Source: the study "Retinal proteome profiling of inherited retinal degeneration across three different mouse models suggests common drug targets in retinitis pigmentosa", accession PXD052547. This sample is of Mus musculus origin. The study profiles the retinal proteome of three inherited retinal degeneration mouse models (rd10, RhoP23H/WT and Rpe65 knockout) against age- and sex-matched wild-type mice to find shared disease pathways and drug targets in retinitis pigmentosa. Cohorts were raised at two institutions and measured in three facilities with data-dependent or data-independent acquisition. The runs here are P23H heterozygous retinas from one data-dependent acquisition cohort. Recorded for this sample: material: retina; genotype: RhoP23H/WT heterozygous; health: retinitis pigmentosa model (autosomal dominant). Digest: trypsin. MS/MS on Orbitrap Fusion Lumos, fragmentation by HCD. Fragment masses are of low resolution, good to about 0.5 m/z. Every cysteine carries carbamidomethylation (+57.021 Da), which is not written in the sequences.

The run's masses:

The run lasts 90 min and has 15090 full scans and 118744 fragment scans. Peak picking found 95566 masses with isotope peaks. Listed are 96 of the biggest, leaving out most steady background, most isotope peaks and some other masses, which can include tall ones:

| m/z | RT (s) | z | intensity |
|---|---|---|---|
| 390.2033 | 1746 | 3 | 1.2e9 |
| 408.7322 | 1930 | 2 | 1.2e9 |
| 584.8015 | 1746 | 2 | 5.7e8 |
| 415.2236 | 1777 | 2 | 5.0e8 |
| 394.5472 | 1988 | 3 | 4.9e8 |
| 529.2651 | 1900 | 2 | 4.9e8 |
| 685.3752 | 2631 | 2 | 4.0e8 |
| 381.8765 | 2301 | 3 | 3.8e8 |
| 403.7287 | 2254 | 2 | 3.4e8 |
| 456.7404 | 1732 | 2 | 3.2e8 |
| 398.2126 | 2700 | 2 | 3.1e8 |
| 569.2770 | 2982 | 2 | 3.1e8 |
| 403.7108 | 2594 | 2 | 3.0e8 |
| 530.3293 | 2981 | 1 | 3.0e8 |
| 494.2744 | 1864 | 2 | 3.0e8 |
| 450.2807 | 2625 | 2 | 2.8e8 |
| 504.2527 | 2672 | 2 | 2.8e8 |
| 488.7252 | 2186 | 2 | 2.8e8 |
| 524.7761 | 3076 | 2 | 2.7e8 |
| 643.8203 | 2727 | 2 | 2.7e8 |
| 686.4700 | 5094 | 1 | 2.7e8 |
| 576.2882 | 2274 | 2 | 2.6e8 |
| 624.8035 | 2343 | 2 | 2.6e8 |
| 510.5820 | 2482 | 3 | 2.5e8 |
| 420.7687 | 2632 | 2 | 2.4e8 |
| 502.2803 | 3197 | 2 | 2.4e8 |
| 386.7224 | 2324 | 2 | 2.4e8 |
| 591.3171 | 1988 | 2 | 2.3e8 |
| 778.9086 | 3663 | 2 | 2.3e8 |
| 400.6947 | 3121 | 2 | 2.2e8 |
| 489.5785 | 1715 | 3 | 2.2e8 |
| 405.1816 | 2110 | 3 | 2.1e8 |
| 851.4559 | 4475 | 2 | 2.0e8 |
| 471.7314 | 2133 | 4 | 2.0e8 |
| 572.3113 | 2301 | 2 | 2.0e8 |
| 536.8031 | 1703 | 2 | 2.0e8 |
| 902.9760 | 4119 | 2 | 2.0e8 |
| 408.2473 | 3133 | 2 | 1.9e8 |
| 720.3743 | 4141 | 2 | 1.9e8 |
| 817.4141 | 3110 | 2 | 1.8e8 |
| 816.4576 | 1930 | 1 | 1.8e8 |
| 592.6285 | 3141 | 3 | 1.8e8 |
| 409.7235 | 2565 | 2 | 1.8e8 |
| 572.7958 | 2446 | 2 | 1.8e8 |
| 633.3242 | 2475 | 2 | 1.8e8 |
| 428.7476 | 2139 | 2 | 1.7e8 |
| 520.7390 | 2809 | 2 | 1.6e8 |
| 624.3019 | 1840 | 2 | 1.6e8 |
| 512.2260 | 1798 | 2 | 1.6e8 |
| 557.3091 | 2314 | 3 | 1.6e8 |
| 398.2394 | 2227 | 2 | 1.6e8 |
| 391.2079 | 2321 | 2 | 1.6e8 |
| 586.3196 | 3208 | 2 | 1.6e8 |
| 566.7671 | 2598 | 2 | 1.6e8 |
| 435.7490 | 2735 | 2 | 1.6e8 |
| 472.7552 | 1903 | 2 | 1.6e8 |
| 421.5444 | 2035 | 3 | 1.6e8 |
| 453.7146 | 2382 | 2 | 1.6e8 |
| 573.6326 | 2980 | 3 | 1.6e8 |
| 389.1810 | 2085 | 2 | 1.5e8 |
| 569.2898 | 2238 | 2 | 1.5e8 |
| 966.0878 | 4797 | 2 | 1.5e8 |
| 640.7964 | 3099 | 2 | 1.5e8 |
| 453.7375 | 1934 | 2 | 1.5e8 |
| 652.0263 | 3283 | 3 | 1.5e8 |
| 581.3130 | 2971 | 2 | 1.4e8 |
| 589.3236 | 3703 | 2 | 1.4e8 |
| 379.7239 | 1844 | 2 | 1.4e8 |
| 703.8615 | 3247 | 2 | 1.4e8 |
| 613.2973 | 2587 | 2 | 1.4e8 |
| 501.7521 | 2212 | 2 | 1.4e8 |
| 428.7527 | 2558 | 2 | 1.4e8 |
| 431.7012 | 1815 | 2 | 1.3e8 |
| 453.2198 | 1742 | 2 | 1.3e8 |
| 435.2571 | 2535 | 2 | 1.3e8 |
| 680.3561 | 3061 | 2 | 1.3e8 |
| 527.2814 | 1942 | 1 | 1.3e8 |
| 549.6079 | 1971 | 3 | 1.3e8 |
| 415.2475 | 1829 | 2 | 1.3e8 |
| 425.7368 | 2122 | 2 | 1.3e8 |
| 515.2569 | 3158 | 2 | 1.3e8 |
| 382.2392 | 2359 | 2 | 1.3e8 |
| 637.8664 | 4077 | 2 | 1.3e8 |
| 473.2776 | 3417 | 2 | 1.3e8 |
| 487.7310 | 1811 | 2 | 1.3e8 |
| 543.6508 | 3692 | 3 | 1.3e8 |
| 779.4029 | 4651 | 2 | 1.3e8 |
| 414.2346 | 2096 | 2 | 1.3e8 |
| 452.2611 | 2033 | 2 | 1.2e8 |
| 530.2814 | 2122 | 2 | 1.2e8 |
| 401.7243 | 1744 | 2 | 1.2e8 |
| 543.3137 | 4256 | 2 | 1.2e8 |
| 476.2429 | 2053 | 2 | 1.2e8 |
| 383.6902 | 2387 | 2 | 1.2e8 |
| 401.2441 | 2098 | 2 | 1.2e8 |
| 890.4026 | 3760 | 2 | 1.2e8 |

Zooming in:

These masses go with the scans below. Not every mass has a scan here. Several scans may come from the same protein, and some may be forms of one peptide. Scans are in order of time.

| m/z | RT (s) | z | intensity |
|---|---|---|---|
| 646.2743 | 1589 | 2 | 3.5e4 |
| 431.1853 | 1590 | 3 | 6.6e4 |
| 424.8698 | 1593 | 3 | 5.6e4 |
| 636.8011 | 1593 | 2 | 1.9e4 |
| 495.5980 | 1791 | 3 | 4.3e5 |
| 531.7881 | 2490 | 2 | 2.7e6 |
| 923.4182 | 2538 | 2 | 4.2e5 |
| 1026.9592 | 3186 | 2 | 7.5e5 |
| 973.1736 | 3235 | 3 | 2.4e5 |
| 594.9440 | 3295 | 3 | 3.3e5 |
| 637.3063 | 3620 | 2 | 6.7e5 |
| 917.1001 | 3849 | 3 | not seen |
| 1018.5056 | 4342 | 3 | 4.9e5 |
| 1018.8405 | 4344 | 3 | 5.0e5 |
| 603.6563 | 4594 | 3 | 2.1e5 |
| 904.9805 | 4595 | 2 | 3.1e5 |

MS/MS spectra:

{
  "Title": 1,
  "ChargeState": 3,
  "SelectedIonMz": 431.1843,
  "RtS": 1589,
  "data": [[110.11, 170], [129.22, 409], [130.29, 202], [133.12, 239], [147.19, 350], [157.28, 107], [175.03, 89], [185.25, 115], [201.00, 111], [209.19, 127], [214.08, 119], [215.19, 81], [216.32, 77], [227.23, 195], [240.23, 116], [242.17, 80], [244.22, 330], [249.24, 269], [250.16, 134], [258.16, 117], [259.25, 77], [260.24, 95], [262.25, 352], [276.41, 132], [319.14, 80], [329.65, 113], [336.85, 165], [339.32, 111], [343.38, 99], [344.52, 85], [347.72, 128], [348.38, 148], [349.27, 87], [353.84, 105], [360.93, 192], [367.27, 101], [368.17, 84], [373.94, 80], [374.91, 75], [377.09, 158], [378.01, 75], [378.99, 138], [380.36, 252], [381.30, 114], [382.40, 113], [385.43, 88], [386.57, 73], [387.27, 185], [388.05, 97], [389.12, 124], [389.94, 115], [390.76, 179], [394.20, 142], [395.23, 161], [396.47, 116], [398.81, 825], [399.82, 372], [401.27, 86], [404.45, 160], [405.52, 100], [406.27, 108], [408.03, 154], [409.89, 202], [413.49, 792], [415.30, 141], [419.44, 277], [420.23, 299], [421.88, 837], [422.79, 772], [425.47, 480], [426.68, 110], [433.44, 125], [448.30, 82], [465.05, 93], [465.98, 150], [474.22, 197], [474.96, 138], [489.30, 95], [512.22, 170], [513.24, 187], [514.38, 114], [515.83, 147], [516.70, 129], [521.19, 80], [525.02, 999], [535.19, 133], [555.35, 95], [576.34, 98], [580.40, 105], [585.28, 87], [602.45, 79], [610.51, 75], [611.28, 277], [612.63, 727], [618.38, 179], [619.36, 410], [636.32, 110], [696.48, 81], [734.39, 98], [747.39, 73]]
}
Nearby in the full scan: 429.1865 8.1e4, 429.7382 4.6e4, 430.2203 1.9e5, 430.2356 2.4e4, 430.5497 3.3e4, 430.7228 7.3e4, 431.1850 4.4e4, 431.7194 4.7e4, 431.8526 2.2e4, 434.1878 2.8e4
Explained peaks: 147.19 = y1 +K; 262.25 = y2 +D; 448.30 = y4 +AD; 535.19 = y5 +S; 636.32 = y6 +T; 525.02 = y10^2; 244.22 = b2 +DQ; 129.22 = y1-H2O; 515.83 = b10^2 or y10-H2O^2; 425.47 = prec-H2O^3; 110.11 = imm. H
Possible sequences:
1. DQTSSHTSADDK: 0.99

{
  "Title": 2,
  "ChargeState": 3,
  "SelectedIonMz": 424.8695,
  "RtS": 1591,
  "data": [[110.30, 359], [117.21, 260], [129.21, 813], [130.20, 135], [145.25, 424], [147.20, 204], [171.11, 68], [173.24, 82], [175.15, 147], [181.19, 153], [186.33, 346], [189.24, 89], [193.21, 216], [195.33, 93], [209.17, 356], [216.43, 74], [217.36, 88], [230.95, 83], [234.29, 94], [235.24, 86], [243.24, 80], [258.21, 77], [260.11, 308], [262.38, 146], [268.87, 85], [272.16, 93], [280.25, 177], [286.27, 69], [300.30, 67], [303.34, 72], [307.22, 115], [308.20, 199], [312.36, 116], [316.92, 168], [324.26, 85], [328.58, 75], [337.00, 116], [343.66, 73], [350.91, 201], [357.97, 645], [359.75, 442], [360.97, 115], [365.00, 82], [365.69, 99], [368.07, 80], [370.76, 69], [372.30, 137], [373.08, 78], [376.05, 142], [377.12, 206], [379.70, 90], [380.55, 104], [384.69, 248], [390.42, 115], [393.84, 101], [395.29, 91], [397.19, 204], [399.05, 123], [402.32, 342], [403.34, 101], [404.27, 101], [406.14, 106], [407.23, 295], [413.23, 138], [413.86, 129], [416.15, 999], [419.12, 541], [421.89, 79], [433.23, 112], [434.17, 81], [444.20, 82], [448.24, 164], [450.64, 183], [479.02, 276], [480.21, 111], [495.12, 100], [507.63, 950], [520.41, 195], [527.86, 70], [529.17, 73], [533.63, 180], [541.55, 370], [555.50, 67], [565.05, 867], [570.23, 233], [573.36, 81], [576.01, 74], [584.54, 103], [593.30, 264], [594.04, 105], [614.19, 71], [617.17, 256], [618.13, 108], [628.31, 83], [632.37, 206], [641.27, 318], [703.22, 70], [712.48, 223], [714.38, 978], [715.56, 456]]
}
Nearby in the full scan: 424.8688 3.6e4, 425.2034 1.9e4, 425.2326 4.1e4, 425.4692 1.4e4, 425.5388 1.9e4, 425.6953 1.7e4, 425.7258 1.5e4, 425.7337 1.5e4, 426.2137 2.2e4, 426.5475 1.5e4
Explained peaks: 175.15 = y1 +R; 433.23 = y4 +GSN; 520.41 = y5 +S; 714.38 = y7 +PP; 357.97 = y7^2; 421.89 = y8^2 +K; 479.02 = y10^2 +GG; 507.63 = y11^2 +G; 565.05 = y12^2 +N(+0.98); 593.30 = y13^2 +G; 260.11 = b3 +SGN(+0.98); 280.25 = b7^2; 328.58 = b8^2 +P; 145.25 = b2 or y2^2; 377.12 = b9^2 or y12^3; 419.12 = prec-H2O^3; 715.56 = y7 iso1
Possible sequences:
1. SGN(+0.98)GGGKPPSGSNR: 0.95

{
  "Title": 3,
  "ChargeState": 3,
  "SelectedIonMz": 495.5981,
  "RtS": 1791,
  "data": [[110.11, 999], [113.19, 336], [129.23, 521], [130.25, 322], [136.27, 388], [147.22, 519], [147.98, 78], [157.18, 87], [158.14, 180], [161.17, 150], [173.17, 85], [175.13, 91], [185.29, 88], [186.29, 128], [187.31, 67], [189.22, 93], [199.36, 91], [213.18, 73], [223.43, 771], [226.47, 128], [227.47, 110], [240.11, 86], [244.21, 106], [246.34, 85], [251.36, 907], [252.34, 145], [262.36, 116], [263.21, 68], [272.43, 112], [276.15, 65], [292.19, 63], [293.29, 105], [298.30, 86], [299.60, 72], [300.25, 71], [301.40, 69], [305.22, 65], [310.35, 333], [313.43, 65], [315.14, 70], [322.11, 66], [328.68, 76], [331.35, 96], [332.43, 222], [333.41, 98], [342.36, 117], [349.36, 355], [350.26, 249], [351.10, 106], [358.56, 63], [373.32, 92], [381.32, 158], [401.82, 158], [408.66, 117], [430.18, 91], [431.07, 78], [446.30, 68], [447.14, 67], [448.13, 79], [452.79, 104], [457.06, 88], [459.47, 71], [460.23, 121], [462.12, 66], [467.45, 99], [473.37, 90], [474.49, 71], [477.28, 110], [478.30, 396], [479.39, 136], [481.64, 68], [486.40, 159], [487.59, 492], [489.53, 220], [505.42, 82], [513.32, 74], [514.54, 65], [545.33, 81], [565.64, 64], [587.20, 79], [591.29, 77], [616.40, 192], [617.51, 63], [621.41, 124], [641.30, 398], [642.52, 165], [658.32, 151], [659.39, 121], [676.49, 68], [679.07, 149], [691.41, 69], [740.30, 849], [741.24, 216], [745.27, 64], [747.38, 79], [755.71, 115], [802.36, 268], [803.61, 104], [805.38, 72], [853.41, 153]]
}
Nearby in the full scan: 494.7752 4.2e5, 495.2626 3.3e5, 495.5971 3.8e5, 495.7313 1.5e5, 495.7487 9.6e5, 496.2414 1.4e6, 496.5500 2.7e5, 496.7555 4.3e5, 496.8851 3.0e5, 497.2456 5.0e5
Explained peaks: 175.13 = y1 +R; 487.59 = y4 +SKP; 616.40 = y5 +E; 408.66 = y7^2 +SL; 158.14 = y1-NH3; 489.53 = prec-H2O^3; 617.51 = y5 iso1
Possible sequences:
1. KPETPDSLESKPR at M+1: 0.35
2. anything else: 0.65

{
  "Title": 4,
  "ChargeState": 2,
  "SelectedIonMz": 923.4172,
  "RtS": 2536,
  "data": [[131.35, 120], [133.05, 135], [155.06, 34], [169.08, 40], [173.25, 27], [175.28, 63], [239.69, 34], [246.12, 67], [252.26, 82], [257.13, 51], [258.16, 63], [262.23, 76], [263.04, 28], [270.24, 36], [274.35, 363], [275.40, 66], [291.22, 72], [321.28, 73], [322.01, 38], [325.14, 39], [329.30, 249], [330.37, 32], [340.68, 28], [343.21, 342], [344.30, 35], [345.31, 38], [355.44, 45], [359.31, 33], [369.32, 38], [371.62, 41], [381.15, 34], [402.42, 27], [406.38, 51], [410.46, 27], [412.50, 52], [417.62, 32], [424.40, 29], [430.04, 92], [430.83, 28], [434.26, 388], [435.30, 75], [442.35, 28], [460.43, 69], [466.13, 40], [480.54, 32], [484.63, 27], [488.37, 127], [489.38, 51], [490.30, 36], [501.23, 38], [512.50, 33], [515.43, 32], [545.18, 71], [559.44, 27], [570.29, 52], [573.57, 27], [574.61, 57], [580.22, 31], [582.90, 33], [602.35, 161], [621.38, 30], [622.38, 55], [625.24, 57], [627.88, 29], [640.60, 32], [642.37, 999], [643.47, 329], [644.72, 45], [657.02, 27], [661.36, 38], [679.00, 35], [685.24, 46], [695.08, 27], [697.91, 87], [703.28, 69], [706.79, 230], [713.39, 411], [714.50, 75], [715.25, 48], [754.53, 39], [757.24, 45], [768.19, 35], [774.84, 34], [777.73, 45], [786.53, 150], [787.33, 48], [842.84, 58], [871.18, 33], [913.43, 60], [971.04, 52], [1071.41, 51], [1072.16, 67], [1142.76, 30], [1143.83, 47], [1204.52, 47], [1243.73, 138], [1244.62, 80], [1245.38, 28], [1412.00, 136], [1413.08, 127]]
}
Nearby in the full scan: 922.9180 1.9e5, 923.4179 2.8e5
Explained peaks: 175.28 = y1 +R; 262.23 = y2 +S; 488.37 = y4 +PE; 642.37 = y6 +PG; 713.39 = y7 +A; 1243.73 = y12; 706.79 = y14^2 +PA; 786.53 = y15^2 +C; 274.35 = b2 +LC; 434.26 = b3 +C; 602.35 = b5 +PA; 435.30 = b3 iso1; 489.38 = y4 iso1; 643.47 = y6 iso1; 714.50 = y7 iso1; 1244.62 = y12 iso1
Possible sequences:
1. LCCPATATQEAPGPESR at M+1: 0.85
2. LCCPATATQ(+0.98)EAPGPESR: 0.05

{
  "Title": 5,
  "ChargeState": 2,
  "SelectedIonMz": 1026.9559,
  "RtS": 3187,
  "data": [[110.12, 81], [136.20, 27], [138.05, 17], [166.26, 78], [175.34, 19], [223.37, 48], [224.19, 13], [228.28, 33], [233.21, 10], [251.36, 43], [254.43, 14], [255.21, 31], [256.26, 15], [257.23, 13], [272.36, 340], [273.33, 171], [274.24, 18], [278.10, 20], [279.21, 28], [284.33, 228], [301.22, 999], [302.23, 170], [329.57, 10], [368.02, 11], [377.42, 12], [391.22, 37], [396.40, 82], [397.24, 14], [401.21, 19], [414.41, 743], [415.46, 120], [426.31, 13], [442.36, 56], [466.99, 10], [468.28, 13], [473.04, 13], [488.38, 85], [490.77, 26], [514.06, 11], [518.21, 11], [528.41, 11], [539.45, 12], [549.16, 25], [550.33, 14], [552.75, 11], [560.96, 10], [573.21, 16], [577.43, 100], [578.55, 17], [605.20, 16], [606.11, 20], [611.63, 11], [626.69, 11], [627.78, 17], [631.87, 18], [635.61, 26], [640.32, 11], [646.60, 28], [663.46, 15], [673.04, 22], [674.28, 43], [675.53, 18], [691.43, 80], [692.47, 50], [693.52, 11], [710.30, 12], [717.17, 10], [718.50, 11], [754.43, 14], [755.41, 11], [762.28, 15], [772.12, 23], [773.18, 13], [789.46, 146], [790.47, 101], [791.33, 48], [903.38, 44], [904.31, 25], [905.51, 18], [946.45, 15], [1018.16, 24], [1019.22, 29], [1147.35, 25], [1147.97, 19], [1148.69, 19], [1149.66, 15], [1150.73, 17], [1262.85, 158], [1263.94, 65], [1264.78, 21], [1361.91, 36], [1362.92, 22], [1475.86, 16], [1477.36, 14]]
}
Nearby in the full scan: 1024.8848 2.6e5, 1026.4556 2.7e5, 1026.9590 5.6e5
Explained peaks: 272.36 = y2 +PR; 488.38 = y4 +SE; 635.61 = y5 +F; 692.47 = y6 +G; 789.46 = y7 +P; 301.22 = b2 +YH; 414.41 = b3 +I; 577.43 = b4 +Y; 691.43 = b5 +N; 790.47 = b6 +V; 255.21 = y2-NH3; 396.40 = b3-H2O; 674.28 = b5-NH3; 110.12 = imm. H; 397.24 = b3-H2O iso1; 415.46 = b3 iso1; 578.55 = b4 iso1; 693.52 = y6 iso1; 791.33 = b6 iso1
Possible sequences:
1. YHIYNVDEDNPGFSEPR at M+1: 0.90

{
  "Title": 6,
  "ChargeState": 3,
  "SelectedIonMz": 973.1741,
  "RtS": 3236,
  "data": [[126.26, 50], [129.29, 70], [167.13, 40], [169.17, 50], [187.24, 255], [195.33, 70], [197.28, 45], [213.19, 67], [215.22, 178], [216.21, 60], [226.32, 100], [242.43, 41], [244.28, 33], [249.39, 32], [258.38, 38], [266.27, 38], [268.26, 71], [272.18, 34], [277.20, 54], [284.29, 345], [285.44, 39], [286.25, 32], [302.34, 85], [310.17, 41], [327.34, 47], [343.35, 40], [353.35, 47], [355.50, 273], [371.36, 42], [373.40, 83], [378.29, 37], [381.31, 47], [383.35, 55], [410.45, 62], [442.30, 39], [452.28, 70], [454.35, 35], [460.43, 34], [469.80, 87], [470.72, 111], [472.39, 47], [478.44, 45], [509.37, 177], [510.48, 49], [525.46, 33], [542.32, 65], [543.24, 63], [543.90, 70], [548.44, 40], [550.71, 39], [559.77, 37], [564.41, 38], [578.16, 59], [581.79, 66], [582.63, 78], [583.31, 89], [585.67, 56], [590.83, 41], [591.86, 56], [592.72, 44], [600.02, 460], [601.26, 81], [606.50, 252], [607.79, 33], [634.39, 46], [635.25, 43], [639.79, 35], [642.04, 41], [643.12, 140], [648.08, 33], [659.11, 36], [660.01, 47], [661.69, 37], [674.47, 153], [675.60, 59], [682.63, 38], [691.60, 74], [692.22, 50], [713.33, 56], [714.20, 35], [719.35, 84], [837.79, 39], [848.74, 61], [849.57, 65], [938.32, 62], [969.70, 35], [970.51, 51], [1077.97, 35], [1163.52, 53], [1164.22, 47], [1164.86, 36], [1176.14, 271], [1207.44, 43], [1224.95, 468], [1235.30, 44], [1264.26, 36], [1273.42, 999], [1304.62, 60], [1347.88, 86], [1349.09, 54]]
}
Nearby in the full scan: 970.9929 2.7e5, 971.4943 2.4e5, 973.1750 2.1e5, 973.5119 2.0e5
Explained peaks: 343.35 = y3 +PAR; 469.80 = y8^2; 1347.88 = y12; 674.47 = y12^2; 719.35 = y20^3; 1176.14 = y22^2 +PV; 1224.95 = y23^2 +P; 1273.42 = y24^2 +P; 215.22 = b2 +DV; 302.34 = b3 +S; 373.40 = b4 +A; 583.31 = y5-NH3; 197.28 = b2-H2O; 355.50 = b4-H2O; 187.24 = a2; 284.29 = b3-H2O or b6^2
Possible sequences:
1. DVSAPPPVSKPPAPTQ(+0.98)PSPQPQIPCPAR: 0.85
2. DVSAPPPVSKPPAPTQPSPQ(+0.98)PQIPCPAR: 0.05

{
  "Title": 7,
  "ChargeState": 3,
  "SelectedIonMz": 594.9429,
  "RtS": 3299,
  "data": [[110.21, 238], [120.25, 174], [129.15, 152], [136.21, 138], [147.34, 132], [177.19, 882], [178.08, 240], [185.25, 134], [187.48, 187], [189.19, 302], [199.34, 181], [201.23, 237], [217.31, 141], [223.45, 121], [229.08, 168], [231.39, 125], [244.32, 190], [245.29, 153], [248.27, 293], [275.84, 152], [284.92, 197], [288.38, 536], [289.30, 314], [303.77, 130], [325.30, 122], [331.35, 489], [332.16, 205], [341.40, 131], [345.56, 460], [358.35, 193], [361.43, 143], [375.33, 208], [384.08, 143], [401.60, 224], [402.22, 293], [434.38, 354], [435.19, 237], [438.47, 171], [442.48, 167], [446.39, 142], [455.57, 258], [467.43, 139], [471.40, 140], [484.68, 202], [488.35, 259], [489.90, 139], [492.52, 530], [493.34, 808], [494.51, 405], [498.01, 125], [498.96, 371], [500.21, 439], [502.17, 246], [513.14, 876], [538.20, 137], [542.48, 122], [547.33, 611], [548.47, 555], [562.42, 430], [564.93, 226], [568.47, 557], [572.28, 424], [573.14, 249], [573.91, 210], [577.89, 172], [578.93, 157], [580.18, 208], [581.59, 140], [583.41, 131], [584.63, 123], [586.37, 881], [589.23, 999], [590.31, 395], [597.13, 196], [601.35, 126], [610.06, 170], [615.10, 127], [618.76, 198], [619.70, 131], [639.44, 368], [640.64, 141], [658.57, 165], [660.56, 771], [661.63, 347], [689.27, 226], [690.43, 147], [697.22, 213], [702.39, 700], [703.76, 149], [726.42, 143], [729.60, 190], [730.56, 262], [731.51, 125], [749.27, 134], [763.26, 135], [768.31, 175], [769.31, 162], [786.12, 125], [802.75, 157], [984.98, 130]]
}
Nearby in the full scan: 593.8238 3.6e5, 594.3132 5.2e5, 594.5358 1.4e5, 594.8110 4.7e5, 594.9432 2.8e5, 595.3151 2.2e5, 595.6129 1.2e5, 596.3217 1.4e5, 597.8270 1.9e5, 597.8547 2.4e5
Explained peaks: 147.34 = y1 +K; 248.27 = y2 +T; 189.19 = y3^2 +E; 434.38 = y4 +G; 547.33 = y5 +I; 660.56 = y6 +L; 586.37 = b5; 749.27 = b6 +Y; 455.57 = b7^2 +C; 513.14 = b8^2 +D; 562.42 = b9^2 +V; 589.23 = prec-H2O^3; 136.21 = imm. Y; 661.63 = y6 iso1
Possible sequences:
1. N(+0.98)GCRPYCDVLIGETK: 0.85
2. anything else: 0.15

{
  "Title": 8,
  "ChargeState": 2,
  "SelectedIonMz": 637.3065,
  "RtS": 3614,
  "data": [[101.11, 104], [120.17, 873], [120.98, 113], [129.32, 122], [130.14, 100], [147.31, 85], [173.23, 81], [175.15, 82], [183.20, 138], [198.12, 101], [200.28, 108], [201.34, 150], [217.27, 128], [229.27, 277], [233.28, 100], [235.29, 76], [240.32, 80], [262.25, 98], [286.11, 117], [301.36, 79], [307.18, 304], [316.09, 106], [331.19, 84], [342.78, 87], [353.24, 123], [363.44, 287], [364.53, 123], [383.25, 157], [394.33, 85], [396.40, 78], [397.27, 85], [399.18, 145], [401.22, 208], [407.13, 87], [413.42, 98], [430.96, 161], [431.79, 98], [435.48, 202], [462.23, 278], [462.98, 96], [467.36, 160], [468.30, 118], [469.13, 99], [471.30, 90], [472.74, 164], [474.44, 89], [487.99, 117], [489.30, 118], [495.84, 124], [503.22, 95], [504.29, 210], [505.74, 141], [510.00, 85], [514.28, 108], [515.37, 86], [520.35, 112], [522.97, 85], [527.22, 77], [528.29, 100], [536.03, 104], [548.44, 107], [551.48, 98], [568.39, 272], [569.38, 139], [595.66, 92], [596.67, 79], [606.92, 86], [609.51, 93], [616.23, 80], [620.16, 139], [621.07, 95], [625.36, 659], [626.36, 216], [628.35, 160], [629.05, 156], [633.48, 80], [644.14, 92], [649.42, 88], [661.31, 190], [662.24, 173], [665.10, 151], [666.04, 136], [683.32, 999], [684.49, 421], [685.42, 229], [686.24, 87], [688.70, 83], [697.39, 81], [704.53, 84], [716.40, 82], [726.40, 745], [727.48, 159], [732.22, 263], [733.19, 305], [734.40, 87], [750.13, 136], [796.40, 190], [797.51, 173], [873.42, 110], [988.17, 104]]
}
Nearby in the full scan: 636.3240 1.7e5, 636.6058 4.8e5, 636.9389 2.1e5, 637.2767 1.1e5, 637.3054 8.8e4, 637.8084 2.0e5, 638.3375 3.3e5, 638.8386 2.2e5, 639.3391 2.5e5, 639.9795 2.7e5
Explained peaks: 175.15 = y1 +R; 262.25 = y2 +S; 462.23 = y4 +VT; 625.36 = y5 +Y; 726.40 = y6 +T; 873.42 = y7 +F; 551.48 = y9^2 +LD; 286.11 = b3 +GDL; 401.22 = b4 +D; 383.25 = b4-H2O; 628.35 = prec-H2O^2; 120.17 = imm. F; 626.36 = y5 iso1; 727.48 = y6 iso1
Possible sequences:
1. GDLDFTYVTSR: 0.99

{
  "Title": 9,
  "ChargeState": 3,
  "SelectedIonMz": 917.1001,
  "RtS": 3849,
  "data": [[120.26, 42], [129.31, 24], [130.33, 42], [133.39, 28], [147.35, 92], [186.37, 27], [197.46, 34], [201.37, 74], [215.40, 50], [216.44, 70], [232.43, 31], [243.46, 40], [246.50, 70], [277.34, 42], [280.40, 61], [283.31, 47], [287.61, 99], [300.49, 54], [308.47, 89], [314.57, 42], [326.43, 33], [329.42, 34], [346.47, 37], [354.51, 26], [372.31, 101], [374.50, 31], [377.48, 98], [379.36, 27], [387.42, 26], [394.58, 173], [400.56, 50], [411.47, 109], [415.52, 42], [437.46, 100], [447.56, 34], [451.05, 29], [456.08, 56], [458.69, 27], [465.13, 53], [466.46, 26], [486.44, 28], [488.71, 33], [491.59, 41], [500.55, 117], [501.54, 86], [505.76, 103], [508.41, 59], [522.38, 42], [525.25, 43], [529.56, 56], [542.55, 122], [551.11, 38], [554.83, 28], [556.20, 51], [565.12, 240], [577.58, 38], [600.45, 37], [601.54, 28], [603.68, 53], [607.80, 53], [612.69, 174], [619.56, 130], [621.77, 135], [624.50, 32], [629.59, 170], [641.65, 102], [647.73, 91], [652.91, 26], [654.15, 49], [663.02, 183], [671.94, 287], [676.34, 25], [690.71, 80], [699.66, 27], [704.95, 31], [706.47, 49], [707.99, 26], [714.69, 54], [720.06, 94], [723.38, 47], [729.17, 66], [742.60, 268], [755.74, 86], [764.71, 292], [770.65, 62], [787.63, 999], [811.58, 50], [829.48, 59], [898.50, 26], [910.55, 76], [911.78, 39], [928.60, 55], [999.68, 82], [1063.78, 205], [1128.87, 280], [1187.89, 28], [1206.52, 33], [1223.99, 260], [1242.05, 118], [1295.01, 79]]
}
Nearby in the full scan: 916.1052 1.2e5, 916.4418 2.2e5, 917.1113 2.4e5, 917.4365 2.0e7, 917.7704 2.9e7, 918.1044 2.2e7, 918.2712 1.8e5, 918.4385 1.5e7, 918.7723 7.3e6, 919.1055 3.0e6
Explained peaks: -
Possible sequences: unidentified

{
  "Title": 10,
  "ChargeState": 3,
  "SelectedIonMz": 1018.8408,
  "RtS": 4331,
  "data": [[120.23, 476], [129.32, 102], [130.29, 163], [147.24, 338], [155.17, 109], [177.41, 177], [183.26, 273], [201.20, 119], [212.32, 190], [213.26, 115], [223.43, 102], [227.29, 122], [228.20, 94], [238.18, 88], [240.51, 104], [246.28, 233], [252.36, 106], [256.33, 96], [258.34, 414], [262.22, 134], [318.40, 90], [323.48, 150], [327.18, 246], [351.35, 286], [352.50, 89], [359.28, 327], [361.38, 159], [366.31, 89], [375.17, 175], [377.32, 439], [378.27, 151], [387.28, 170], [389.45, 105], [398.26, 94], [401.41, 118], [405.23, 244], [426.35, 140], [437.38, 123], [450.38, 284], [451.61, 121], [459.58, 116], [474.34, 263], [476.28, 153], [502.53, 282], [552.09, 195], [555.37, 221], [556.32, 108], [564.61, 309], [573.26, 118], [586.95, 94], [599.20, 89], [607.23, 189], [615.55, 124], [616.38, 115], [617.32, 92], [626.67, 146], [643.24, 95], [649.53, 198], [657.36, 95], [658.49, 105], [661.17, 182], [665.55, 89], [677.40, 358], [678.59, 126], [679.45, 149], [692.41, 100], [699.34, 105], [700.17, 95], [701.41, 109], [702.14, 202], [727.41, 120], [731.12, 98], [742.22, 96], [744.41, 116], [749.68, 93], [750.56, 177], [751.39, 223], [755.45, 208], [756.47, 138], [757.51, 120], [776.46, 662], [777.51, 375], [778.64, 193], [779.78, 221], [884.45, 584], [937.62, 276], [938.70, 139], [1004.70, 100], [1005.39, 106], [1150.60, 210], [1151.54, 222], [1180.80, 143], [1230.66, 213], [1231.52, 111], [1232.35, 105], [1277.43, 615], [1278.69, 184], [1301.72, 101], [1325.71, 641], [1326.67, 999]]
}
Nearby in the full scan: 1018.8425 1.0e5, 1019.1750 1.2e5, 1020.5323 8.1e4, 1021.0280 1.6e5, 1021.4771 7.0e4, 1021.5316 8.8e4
Explained peaks: 147.24 = y1 +K; 262.22 = y2 +D; 361.38 = y3 +V; 476.28 = y4 +D; 607.23 = y5 +M; 744.41 = y6 +H; 1230.66 = y12; 1301.72 = y13 +A; 702.14 = y14^2 +T; 937.62 = y19^2; 1277.43 = y26^2; 1325.71 = y27^2 +P; 884.45 = y27^3; 201.20 = b2 +EA; 258.34 = b3 +G; 405.23 = b4 +F; 502.53 = b5 +P; 755.45 = b8 +PGV; 1278.69 = b13; 183.26 = b2-H2O; 387.28 = b4-H2O; 120.23 = imm. F; 1231.52 = y12 iso1
Possible sequences:
1. EAGFPPGVVN(+0.98)IVPGYGPTAGAAISSHMDVDK: 0.65
2. EAGFPPGVVNIVPGYGPTAGAAISSHMDVDK at M+1: 0.25

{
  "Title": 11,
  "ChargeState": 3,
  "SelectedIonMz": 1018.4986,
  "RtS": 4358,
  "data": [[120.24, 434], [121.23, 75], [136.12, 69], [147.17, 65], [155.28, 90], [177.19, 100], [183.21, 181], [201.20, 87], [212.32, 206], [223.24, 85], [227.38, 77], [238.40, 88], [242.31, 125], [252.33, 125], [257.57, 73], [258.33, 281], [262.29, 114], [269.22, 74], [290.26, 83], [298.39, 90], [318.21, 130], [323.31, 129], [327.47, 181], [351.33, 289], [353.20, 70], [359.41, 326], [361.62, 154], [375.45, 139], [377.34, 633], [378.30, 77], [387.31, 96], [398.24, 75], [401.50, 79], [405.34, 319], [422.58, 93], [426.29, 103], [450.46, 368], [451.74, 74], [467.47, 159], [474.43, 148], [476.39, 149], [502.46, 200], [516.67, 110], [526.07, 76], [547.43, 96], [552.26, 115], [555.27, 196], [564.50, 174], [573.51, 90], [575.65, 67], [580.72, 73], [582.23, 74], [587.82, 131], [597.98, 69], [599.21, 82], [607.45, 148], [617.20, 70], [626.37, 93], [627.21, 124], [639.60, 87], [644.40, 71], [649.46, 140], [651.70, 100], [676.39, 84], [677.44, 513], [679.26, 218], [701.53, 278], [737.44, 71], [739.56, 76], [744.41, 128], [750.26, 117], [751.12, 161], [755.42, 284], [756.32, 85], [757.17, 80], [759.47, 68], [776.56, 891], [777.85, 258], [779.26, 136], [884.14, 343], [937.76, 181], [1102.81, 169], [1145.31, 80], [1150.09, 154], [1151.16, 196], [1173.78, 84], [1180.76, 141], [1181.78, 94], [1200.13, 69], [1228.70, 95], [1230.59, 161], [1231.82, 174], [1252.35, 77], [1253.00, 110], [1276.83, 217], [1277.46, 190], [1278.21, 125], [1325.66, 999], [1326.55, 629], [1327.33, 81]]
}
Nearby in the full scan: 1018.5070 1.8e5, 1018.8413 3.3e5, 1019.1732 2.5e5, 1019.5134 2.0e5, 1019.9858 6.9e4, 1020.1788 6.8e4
Explained peaks: 147.17 = y1 +K; 262.29 = y2 +D; 476.39 = y4 +DV; 607.45 = y5 +M; 744.41 = y6 +H; 516.67 = y9^2 +ISS; 1102.81 = y10 +A; 1173.78 = y11 +A; 1230.59 = y12 +G; 779.26 = y16^2; 937.76 = y19^2 +PGY; 1150.09 = y23^2; 1276.83 = y26^2 +PGV; 1325.66 = y27^2 +P; 884.14 = y27^3; 201.20 = b2 +EA; 258.33 = b3 +G; 405.34 = b4 +F; 502.46 = b5 +P; 755.42 = b8 +PGV; 1180.76 = b12; 183.21 = b2-H2O; 387.31 = b4-H2O; 737.44 = b8-H2O; 377.34 = a4; 120.24 = imm. F; 136.12 = imm. Y; 756.32 = b8 iso1; 1181.78 = b12 iso1
Possible sequences:
1. EAGFPPGVVNIVPGYGPTAGAAISSHMDVDK: 0.90

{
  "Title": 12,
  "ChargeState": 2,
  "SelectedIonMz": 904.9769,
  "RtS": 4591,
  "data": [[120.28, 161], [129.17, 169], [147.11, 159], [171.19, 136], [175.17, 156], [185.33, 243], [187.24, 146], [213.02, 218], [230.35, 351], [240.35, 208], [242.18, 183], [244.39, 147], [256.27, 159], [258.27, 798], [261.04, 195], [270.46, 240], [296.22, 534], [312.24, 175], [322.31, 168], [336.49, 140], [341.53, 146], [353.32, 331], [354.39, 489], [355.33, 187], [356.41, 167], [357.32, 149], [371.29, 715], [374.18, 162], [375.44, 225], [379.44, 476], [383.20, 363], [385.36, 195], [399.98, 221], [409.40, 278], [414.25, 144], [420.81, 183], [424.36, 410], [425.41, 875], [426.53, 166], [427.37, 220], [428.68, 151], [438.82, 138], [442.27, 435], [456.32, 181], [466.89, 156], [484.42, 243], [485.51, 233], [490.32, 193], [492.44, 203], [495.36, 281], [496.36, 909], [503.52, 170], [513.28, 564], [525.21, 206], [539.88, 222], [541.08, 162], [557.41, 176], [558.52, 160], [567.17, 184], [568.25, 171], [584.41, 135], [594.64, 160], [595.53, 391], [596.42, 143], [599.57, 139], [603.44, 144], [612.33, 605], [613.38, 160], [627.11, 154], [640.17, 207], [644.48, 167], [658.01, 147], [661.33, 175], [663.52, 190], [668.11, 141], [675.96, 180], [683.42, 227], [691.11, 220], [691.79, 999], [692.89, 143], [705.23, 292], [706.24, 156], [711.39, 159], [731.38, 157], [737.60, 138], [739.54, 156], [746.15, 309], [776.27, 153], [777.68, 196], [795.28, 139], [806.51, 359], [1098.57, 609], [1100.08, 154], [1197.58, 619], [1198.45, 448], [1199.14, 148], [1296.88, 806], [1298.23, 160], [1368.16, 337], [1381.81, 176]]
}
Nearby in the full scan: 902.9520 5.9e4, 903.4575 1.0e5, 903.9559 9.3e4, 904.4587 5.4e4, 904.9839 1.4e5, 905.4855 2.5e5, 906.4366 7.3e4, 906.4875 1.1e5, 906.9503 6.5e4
Explained peaks: 175.17 = y1 +R; 322.31 = y2 +F; 379.44 = y3 +G; 492.44 = y4 +L; 806.51 = y7 +TNV; 1098.57 = y9 +YE; 1197.58 = y10 +V; 599.57 = y10^2; 1296.88 = y11 +V; 258.27 = b2 +QE; 371.29 = b3 +L; 442.27 = b4 +A; 513.28 = b5 +A; 612.33 = b6 +V; 711.39 = b7 +V; 353.32 = b3-H2O; 424.36 = b4-H2O; 495.36 = b5-H2O; 496.36 = b5-NH3; 230.35 = a2; 414.25 = a4; 584.41 = a6; 683.42 = a7; 120.28 = imm. F; 613.38 = b6 iso1; 1198.45 = y10 iso1
Possible sequences:
1. QELAAVVYETNVLGFR: 0.99

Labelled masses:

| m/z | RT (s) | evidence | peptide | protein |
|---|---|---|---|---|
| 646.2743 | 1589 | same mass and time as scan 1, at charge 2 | DQTSSHTSADDK | Glyr1 |
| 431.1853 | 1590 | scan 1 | DQTSSHTSADDK | Glyr1 |
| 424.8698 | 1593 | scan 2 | SGN(+0.98)GGGKPPSGSNR | Stag2 |
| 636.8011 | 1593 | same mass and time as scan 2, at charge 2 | SGN(+0.98)GGGKPPSGSNR | Stag2 |
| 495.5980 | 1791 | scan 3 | KPETPDSLESKPR at M+1 (only a guess) | Tulp1, if the peptide is right |
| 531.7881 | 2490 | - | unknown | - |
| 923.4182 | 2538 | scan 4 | LCCPATATQEAPGPESR at M+1 | Znf428 |
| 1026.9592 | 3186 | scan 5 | YHIYNVDEDNPGFSEPR at M+1 | Grk1 |
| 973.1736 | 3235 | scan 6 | DVSAPPPVSKPPAPTQ(+0.98)PSPQPQIPCPAR (site uncertain) | Pdhx |
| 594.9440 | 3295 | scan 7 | N(+0.98)GCRPYCDVLIGETK | Dnajc6 |
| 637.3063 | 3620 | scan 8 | GDLDFTYVTSR | Dnajc6 |
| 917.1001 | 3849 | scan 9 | unknown | - |
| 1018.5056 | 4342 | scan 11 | EAGFPPGVVNIVPGYGPTAGAAISSHMDVDK | Aldh1a1 |
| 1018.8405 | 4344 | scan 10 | EAGFPPGVVN(+0.98)IVPGYGPTAGAAISSHMDVDK (uncertain) | Aldh1a1 |
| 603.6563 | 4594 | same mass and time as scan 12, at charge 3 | QELAAVVYETNVLGFR | Tulp1 |
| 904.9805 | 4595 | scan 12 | QELAAVVYETNVLGFR | Tulp1 |

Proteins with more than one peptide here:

- Scans 7 and 8: 2 peptides of Auxilin (Dnajc6, Q80TZ3). These scans cover residues 87-97 and 274-288 of its 938 residues.